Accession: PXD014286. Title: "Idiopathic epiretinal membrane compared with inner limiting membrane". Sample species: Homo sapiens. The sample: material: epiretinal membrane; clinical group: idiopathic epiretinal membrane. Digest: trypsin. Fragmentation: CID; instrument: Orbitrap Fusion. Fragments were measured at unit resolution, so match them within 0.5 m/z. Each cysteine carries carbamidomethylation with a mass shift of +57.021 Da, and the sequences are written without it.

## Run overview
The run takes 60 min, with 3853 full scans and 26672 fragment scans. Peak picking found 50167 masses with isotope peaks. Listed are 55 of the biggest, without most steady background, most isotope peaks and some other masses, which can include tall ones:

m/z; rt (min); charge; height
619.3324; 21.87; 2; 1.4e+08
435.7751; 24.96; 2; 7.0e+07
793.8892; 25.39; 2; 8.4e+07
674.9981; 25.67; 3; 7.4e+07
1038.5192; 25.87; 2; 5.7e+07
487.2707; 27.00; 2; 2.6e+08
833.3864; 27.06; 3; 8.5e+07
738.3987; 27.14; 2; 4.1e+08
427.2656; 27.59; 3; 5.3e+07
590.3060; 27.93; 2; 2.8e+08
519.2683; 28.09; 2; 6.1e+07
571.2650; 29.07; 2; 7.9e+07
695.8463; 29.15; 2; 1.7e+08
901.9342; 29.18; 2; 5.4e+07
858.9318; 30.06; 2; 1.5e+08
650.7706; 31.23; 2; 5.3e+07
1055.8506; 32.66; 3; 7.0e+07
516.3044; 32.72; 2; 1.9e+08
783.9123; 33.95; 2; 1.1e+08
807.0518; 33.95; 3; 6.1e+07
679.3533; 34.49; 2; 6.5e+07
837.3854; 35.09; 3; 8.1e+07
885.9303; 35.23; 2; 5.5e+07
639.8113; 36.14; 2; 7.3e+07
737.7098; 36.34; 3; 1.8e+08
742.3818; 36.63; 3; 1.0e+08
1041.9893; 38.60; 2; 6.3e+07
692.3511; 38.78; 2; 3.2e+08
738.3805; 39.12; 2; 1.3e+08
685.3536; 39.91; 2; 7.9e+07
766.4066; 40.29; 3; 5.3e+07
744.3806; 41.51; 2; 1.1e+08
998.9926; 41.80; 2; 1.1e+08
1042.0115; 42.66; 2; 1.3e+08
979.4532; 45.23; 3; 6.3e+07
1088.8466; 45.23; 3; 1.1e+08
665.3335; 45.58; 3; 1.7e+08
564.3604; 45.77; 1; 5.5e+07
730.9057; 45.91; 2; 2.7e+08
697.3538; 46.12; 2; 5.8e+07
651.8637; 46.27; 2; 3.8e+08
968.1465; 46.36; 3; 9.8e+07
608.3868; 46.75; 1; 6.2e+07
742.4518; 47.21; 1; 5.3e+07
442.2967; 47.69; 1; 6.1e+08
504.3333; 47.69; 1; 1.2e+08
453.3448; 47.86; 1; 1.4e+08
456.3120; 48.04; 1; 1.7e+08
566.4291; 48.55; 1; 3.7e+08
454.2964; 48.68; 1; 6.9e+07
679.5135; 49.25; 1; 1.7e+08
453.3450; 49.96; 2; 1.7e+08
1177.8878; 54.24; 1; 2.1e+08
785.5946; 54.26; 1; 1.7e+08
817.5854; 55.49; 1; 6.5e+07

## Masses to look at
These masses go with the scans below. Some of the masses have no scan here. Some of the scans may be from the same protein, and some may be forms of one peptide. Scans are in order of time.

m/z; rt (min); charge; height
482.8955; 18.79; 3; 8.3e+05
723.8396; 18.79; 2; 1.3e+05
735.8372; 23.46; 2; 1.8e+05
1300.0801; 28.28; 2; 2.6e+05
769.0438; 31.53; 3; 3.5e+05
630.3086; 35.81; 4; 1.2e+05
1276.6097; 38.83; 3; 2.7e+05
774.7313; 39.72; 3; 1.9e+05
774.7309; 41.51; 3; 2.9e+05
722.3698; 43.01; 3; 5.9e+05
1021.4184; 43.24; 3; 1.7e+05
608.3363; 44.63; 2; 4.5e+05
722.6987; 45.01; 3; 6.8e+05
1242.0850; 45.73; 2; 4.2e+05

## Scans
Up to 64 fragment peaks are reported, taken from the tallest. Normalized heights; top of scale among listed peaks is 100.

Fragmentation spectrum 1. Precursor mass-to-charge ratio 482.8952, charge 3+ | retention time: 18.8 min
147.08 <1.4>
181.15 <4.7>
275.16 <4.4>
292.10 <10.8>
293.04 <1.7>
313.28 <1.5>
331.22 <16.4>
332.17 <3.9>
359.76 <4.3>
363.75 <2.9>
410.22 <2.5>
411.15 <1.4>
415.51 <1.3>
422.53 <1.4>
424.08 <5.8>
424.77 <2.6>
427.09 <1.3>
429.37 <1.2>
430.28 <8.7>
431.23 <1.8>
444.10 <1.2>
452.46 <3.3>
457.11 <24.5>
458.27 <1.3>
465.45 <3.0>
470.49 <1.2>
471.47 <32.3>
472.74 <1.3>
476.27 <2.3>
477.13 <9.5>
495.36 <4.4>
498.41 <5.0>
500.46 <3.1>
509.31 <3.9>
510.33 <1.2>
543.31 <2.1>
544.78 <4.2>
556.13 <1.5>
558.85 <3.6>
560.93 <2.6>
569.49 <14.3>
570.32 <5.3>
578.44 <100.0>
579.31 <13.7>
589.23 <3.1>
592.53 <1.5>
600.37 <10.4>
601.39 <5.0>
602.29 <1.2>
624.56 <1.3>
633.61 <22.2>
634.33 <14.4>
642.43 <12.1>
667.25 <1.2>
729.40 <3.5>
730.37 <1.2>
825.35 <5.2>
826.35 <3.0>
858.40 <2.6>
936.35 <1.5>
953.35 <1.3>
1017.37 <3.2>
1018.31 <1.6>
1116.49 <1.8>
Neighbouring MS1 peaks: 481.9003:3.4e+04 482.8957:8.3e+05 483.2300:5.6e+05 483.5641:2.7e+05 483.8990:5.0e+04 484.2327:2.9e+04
Proposed peptide: YQCHEEGLVPSK [very high, 99%]
Annotation: b2-17 275.16; b2 292.10; y3 331.22; b5^2 359.76; y4 430.28; y4 isotope 431.23; precursor-18^3 477.13; y9^2 498.41; b8^2 509.31; y5 543.31; b9^2 558.85; y10-18^2 569.49; y10^2 578.44; b4 589.23; y6 600.37; y6 isotope 601.39; y11-18^2 or y11-17^2 633.61; y7 729.40; y7 isotope 730.37; y8 858.40; b8 1017.37; b8 isotope 1018.31; b9 1116.49

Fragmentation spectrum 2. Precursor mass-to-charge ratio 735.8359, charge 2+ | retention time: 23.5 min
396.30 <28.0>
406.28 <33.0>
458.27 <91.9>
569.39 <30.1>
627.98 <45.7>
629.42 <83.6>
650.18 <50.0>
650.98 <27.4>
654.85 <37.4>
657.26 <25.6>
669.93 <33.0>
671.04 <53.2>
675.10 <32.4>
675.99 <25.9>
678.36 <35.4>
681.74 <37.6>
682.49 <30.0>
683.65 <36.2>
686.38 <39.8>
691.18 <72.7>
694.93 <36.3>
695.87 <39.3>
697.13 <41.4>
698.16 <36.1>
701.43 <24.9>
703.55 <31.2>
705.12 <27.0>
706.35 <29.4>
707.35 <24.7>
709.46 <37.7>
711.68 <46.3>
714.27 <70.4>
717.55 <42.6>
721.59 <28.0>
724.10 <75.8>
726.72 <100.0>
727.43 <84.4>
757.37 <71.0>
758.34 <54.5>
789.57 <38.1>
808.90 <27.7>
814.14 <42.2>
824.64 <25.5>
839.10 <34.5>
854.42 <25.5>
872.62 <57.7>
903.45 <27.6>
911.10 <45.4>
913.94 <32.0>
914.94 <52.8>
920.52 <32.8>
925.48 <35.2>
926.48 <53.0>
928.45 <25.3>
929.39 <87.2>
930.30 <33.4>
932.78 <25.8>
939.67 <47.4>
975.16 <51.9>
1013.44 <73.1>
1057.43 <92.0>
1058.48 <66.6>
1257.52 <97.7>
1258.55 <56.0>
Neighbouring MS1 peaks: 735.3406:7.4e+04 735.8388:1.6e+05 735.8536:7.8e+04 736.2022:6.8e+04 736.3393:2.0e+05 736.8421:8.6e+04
Proposed peptide: NVSLQDSGTYACR [very high, 99%]
Annotation: b4-18 396.30; y3 406.28; y4 569.39; y11^2 629.42; b6 657.26; precursor-18^2 726.72; y7 814.14; y8 929.39; y8 isotope 930.30; y9 1057.43; y9 isotope 1058.48; y11 1257.52; y11 isotope 1258.55

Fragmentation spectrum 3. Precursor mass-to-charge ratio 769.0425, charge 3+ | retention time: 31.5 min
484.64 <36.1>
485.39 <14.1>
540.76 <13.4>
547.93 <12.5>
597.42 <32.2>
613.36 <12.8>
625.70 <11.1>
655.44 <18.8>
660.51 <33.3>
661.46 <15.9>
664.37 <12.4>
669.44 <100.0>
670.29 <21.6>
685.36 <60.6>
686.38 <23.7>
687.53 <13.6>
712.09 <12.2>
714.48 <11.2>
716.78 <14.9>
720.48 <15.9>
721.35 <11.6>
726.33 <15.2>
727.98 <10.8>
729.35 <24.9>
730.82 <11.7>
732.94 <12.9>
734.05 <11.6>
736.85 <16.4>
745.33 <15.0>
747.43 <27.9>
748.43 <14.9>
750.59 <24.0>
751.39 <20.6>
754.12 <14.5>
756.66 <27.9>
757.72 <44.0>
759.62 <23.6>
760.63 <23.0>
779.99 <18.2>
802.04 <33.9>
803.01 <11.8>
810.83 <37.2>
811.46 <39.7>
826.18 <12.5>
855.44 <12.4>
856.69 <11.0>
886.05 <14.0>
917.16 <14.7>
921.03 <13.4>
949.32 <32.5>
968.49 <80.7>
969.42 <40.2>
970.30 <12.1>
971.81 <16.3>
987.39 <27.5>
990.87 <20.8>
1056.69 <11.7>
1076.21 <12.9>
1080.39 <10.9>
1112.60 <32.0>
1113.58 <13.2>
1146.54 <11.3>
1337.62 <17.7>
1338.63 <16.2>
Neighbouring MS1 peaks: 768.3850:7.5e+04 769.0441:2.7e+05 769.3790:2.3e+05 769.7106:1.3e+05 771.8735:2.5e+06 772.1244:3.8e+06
Proposed peptide: GPP[Oxidation]GDHGLP[Oxidation]GYLGSP[Oxidation]GIP[Oxidation]GVDGPK [very low, 35%]
Annotation: b11^2 540.76; b12^2 597.42; y13^2 613.36; b13^2 625.70; b14-18^2 660.51; b14^2 669.44; y7 685.36; y7 isotope 686.38; b15^2 726.33; b8-18 729.35; b8 747.43; b8 isotope 748.43; y16^2 779.99; b17-18^2 802.04; b17^2 810.83; y9 855.44; y10 968.49; y10 isotope 969.42; y20^2 990.87; y22^2 1076.21; b11 or b23^2 1080.39; y12 1112.60; y12 isotope 1113.58; b14 1337.62; b14 isotope 1338.63

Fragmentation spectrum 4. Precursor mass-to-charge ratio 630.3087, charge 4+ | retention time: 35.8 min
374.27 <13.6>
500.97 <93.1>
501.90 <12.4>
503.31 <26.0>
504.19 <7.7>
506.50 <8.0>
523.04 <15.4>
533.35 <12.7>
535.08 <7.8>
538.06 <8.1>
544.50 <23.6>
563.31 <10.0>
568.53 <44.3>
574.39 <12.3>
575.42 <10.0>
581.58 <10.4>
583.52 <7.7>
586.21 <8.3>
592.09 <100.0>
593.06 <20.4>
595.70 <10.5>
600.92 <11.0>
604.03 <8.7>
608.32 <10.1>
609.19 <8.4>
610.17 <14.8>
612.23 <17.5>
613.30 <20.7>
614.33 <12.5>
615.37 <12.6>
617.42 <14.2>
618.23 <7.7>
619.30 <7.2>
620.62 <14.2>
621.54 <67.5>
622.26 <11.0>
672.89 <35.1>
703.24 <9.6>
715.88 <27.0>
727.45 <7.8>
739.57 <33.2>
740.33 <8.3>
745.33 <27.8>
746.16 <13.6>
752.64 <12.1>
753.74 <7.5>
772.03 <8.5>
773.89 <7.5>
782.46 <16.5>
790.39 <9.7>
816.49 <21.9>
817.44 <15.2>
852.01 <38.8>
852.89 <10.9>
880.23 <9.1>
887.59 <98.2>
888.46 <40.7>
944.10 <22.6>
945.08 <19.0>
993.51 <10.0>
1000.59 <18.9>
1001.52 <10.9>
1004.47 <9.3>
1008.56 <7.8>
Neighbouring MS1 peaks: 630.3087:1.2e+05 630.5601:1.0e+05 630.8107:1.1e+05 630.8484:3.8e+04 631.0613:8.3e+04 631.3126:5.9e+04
Proposed peptide: SWAEDEKQ[Deamidated]KAETVQAALEEAQR [moderate, 75%]
Annotation: y3 374.27; y4 503.31; y4 isotope 504.19; b15^3 568.53; b16^3 592.09; y11^2 608.32; y12^2 or b18^3 672.89; y6-18 727.45; b20^3 739.57; y6 745.33; y6 isotope 746.16; b13^2 752.64; y7 or b14^2 816.49; b15^2 852.01; y8 or b16^2 887.59; b17^2 944.10; b18^2 1008.56

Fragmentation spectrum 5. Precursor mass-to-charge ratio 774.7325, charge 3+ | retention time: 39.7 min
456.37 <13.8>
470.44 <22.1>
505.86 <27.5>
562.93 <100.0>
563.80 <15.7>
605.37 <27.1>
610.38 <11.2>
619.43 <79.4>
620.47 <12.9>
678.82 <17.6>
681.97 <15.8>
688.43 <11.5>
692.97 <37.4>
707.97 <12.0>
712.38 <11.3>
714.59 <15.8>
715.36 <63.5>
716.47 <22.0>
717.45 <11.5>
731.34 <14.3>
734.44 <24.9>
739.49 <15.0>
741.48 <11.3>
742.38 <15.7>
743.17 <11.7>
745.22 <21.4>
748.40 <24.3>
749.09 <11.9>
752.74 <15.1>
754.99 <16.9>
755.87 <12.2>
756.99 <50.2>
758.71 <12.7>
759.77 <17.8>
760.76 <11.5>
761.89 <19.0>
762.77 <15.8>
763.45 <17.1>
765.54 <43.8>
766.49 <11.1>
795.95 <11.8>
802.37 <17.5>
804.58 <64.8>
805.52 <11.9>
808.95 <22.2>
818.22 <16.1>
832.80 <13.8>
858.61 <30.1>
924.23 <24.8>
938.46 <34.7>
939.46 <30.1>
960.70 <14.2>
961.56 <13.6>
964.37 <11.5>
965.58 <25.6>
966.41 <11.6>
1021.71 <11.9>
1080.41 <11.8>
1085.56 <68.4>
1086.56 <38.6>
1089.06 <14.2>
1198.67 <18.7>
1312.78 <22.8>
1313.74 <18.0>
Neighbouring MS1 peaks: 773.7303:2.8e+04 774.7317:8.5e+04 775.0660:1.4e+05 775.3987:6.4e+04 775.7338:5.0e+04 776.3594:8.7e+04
Proposed peptide: RIDQSN[Deamidated]SHANIFYSVLTIDK [moderate, 80%]; RIDQ[Deamidated]SNSHANIFYSVLTIDK [very low, 10%]
The fragments leave the site open.
Annotation (best match): b8^2 470.44; b9^2 505.86; b10^2 562.93; b11^2 619.43; y6 688.43; b6 715.36; b6 isotope 716.47; b13-18^2 765.54; b7 802.37; y14^2 804.58; b14-18^2 808.95; b14^2 818.22; b15-18^2 858.61; b16^2 924.23; y8 938.46; b17-18^2 965.58; y9 1085.56; y9 isotope 1086.56; y10 1198.67; y11 1312.78; y11 isotope 1313.74

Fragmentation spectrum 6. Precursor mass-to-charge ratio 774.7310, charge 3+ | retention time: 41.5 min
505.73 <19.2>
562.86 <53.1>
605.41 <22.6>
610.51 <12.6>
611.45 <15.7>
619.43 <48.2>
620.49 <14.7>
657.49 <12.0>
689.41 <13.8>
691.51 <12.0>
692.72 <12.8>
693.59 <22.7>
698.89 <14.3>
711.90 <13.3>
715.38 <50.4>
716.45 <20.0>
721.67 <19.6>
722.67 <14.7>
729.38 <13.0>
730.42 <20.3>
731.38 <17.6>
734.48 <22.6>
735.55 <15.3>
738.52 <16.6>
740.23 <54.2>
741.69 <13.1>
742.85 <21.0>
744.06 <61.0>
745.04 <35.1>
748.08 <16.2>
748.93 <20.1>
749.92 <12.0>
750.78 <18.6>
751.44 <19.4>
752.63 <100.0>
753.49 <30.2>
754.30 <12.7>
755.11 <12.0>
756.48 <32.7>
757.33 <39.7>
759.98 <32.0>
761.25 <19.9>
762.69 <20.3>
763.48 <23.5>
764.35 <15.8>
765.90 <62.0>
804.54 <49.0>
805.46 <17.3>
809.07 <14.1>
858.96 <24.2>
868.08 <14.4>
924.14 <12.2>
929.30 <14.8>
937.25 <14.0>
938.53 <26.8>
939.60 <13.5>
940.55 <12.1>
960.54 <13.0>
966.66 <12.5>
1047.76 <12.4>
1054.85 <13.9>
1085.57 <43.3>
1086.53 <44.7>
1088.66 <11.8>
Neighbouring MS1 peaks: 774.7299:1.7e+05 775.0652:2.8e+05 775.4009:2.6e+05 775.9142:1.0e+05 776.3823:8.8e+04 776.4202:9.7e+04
Proposed peptide: RIDQSN[Deamidated]SHANIFYSVLTIDK [low, 55%]; RIDQ[Deamidated]SNSHANIFYSVLTIDK [very low, 5%]
The fragments leave the site open.
Annotation (best match): b10^2 562.86; b11^2 619.43; y12^2 or b12^2 692.72; b6 715.38; b6 isotope 716.45; y13^2 761.25; y14^2 804.54; b16^2 924.14; y8 938.53; y8 isotope 939.60; y9 1085.57; b19^2 1088.66

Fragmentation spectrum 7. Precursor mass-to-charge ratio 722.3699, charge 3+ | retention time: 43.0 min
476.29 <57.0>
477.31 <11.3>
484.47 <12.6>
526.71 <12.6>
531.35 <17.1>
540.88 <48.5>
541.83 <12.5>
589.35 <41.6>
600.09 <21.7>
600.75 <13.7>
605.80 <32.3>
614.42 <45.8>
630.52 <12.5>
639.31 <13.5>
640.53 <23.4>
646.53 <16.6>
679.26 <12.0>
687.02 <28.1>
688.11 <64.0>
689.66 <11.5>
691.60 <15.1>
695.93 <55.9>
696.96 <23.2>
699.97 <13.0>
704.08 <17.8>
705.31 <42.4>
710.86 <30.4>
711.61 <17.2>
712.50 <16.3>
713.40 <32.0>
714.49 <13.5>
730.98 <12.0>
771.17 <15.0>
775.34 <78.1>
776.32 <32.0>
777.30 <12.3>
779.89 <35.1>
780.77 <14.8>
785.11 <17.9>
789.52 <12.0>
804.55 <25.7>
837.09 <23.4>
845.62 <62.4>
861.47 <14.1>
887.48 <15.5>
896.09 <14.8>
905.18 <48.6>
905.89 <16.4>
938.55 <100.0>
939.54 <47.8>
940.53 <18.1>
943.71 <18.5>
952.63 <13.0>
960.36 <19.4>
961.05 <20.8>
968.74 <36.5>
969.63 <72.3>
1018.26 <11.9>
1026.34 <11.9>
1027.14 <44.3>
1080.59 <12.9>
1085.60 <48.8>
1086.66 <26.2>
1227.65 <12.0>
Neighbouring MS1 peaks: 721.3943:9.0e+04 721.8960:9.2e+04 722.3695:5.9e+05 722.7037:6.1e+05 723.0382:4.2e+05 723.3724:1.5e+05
Proposed peptide: IDQSNSHANIFYSVLTIDK [very high, 99%]
Annotation: y4 476.29; y4 isotope 477.31; b9^2 484.47; b10^2 540.88; y5 589.35; y10^2 600.09; b11^2 614.42; b12^2 695.93; y7 775.34; y7 isotope 776.32; y14^2 804.55; b15^2 845.62; y15^2 861.47; b16^2 or y16-18^2 896.09; y16^2 905.18; y8 938.55; y8 isotope 939.54; b17^2 952.63; b10 1080.59; y9 1085.60; y9 isotope 1086.66; b11 1227.65

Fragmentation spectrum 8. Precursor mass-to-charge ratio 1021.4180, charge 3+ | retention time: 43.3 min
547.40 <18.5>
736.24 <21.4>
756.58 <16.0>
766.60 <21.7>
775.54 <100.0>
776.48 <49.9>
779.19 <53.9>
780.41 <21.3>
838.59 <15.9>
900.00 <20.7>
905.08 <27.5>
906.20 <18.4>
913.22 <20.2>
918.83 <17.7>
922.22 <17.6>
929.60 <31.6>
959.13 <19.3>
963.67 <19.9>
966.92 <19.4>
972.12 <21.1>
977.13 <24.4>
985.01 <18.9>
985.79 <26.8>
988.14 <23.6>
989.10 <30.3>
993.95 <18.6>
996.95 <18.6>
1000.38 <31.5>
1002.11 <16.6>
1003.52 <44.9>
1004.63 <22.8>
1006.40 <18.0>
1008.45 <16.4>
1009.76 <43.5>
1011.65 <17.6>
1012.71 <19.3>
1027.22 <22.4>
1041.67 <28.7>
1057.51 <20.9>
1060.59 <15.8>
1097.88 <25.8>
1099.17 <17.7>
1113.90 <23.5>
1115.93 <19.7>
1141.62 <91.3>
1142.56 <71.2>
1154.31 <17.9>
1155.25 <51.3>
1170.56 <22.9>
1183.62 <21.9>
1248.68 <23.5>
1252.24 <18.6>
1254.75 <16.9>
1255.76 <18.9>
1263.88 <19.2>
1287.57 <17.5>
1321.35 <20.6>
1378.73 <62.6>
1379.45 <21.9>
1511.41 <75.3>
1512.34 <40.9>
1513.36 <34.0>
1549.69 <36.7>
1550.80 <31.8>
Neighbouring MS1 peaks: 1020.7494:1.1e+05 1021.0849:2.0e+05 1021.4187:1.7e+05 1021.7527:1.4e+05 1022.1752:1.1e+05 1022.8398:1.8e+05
Proposed peptide: CGGCCNDEGLECVPTEESNITMQIMR at M+2 [low, 60%]
Annotation: y4 or y9^2 547.40; b13^2 756.58; y13^2 775.54; y6 779.19; y15^2 905.08; y8 1006.40; b20^2 1141.62; b11 1252.24; b23^2 1321.35; b13 1511.41; b13 isotope 1512.34; y13 1549.69; y13 isotope 1550.80

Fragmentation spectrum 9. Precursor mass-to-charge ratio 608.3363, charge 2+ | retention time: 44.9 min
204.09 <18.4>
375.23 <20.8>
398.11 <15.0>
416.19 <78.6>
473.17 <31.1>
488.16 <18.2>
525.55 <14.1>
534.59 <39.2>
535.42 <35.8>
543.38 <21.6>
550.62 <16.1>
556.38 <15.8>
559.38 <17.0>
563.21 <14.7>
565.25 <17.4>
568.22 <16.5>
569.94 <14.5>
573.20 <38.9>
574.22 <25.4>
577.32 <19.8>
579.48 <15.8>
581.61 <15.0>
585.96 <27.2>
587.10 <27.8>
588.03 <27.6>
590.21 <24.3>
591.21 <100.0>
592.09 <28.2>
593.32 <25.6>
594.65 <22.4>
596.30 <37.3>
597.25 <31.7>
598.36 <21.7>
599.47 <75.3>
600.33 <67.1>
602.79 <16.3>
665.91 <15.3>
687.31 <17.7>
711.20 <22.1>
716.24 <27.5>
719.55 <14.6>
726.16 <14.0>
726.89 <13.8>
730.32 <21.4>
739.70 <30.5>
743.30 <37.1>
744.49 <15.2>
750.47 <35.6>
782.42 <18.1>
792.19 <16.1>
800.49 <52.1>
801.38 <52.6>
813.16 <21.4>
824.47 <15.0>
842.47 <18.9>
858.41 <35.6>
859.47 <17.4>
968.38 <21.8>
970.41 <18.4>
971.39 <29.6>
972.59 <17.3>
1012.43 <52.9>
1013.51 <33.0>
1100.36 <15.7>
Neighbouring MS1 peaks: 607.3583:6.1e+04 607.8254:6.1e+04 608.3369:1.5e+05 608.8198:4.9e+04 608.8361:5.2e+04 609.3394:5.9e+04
Proposed peptide: FPLDTLIPDGK [very high, 99%]
Annotation: y2 204.09; y4-18 398.11; y4 416.19; b4 473.17; y10^2 534.59; precursor-18^2 599.47; b6 687.31; y7 743.30; y7 isotope 744.49; b7-18 782.42; b7 800.49; y8 858.41; y8 isotope 859.47; y9 971.39; y9 isotope 972.59; b9 1012.43; b9 isotope 1013.51

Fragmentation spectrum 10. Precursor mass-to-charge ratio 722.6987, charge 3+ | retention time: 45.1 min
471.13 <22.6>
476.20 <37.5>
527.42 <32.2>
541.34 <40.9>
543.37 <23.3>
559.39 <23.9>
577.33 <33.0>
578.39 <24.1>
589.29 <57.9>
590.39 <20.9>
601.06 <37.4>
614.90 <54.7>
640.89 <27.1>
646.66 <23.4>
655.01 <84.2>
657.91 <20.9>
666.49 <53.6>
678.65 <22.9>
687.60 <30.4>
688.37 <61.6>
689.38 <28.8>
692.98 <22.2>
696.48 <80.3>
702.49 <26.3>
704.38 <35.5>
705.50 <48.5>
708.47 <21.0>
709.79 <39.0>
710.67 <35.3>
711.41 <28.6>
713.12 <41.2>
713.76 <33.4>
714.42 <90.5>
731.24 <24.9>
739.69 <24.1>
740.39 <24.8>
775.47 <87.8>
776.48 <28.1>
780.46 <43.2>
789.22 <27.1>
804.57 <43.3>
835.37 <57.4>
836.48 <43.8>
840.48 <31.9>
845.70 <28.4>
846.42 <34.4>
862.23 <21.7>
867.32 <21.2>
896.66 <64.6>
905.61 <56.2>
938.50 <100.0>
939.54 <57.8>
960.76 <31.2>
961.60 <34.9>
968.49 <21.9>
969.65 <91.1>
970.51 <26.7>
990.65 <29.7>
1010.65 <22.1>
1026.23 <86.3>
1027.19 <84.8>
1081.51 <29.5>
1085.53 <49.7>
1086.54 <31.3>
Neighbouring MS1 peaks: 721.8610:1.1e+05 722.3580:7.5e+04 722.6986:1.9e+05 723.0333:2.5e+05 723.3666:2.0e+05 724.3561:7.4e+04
Relative to scan 7, this peptide measures about 0.99 Da heavier. The peaks in common include scan 7's b11^2, y4, y5, y7, y8, y9, y14^2 and y16^2.
Proposed peptide: IDQSN[Deamidated]SHANIFYSVLTIDK [moderate, 70%]; IDQSNSHAN[Deamidated]IFYSVLTIDK [very low, 25%]
The fragments leave the site open.
Annotation (best match): y4 476.20; b10^2 541.34; y9^2 543.37; y5 589.29; y5 isotope 590.39; b11^2 614.90; y17^3 646.66; y6 688.37; y6 isotope 689.38; b12^2 696.48; b13^2 739.69; y7 775.47; y7 isotope 776.48; b14^2 789.22; y14^2 804.57; y15^2 862.23; b16^2 896.66; y16^2 905.61; y8 938.50; y8 isotope 939.54; b9 968.49; y17^2 969.65; b18^2 1010.65; b10 1081.51; y9 1085.53; y9 isotope 1086.54

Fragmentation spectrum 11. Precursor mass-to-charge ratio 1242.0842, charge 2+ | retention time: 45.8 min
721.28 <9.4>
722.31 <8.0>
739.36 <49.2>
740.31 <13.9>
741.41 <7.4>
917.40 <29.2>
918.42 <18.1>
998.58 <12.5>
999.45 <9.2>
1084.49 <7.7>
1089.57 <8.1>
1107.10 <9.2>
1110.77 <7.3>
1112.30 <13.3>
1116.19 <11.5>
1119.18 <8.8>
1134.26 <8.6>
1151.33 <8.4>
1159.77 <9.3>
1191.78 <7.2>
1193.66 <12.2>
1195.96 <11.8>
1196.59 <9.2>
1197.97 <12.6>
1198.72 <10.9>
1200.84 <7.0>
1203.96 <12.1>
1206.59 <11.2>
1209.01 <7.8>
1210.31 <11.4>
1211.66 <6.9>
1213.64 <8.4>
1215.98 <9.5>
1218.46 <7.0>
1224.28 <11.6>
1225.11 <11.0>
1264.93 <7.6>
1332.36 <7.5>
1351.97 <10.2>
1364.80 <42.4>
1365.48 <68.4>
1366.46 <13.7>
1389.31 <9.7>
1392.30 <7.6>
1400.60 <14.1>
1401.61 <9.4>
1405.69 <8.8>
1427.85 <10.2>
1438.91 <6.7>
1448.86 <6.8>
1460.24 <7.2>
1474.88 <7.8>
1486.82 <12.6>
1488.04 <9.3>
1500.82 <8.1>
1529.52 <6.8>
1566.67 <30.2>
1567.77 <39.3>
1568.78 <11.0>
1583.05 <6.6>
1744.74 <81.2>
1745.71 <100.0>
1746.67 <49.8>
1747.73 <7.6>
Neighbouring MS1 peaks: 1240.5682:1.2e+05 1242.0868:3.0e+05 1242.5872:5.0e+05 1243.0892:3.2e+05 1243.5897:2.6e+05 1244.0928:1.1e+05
Proposed peptide: HSQTTAIPSCPEGTVPLYSGFSF [high, 85%]
Annotation: b7-18 721.28; b7 739.36; b7 isotope 740.31; y8 917.40; y8 isotope 918.42; b21^2 1116.19; y13 1400.60; y13 isotope 1401.61; b15 1566.67; y16 1744.74; y16 isotope 1745.71

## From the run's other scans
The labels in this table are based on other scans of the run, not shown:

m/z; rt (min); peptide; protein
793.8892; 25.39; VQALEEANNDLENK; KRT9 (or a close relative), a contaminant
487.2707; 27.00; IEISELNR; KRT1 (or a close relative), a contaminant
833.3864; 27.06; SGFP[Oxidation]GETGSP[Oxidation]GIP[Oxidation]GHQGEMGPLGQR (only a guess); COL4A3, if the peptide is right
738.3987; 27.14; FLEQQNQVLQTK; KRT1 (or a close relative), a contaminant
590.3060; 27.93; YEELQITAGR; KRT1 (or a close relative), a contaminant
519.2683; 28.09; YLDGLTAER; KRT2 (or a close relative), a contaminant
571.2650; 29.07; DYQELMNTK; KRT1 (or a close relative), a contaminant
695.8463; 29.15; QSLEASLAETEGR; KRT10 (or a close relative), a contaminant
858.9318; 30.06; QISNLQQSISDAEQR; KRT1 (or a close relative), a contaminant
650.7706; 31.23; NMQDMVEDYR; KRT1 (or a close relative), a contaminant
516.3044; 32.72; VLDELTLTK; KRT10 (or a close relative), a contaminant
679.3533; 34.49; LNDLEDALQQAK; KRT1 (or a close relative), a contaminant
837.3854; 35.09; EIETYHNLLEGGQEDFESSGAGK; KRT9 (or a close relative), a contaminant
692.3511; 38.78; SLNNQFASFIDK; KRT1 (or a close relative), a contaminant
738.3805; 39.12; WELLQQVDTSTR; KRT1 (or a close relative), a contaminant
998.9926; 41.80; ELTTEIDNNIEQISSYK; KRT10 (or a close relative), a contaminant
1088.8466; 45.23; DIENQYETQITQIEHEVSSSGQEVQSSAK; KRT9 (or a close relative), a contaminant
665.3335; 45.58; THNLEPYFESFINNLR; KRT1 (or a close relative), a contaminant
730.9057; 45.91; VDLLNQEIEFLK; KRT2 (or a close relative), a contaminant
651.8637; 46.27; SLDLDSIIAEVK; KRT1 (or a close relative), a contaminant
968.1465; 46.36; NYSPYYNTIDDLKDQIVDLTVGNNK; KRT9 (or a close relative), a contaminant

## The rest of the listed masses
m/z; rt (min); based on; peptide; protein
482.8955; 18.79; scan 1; YQCHEEGLVPSK; LAMB2
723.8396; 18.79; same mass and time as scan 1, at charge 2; YQCHEEGLVPSK; LAMB2
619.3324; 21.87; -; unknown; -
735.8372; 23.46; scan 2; NVSLQDSGTYACR; FLT1
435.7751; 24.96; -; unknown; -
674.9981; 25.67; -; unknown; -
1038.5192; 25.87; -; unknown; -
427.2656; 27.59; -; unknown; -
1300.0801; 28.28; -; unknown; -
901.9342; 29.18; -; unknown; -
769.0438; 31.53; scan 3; GPP[Oxidation]GDHGLP[Oxidation]GYLGSP[Oxidation]GIP[Oxidation]GVDGPK (only a guess); COL4A3, if the peptide is right
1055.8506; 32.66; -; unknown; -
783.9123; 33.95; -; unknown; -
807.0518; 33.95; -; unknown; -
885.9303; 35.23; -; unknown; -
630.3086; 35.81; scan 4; SWAEDEKQ[Deamidated]KAETVQAALEEAQR (uncertain); LAMB2, if the peptide is right
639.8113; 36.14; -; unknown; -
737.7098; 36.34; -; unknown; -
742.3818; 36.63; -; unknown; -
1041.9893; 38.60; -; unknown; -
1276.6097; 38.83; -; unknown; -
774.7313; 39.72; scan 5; RIDQSN[Deamidated]SHANIFYSVLTIDK (site uncertain); FLT1
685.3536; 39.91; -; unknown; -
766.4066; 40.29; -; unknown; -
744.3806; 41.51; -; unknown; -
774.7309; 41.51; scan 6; RIDQSN[Deamidated]SHANIFYSVLTIDK (uncertain); FLT1, if the peptide is right
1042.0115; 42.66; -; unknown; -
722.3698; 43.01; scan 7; IDQSNSHANIFYSVLTIDK; FLT1
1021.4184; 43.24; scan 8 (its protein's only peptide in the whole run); CGGCCNDEGLECVPTEESNITMQIMR at M+2 (uncertain); VEGFA, if the peptide is right (rests on one peptide)
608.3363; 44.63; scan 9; FPLDTLIPDGK; FLT1
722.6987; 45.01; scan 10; IDQSN[Deamidated]SHANIFYSVLTIDK (site uncertain); FLT1
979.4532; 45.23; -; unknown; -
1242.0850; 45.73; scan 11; HSQTTAIPSCPEGTVPLYSGFSF; COL4A3
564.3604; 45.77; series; likely a PEG-type polymer or detergent, in a series 44.026 Da apart in neutral mass; -
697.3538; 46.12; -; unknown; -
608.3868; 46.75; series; likely a PEG-type polymer or detergent, in a series 44.026 Da apart in neutral mass; -
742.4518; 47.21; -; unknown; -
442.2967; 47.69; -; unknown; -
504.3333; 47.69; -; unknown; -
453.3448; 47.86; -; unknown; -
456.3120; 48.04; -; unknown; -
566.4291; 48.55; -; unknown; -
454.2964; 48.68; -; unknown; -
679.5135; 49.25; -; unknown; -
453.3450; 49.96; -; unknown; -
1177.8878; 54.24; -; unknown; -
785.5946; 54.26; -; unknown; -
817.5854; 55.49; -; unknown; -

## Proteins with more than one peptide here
- Scans 2, 5, 7, 9 and 10: 4 peptides of Vascular endothelial growth factor receptor 1 (FLT1, P17948). These scans cover residues 172-182, 281-300 and 625-637 of its 1338 residues. Scan 6 may belong here too.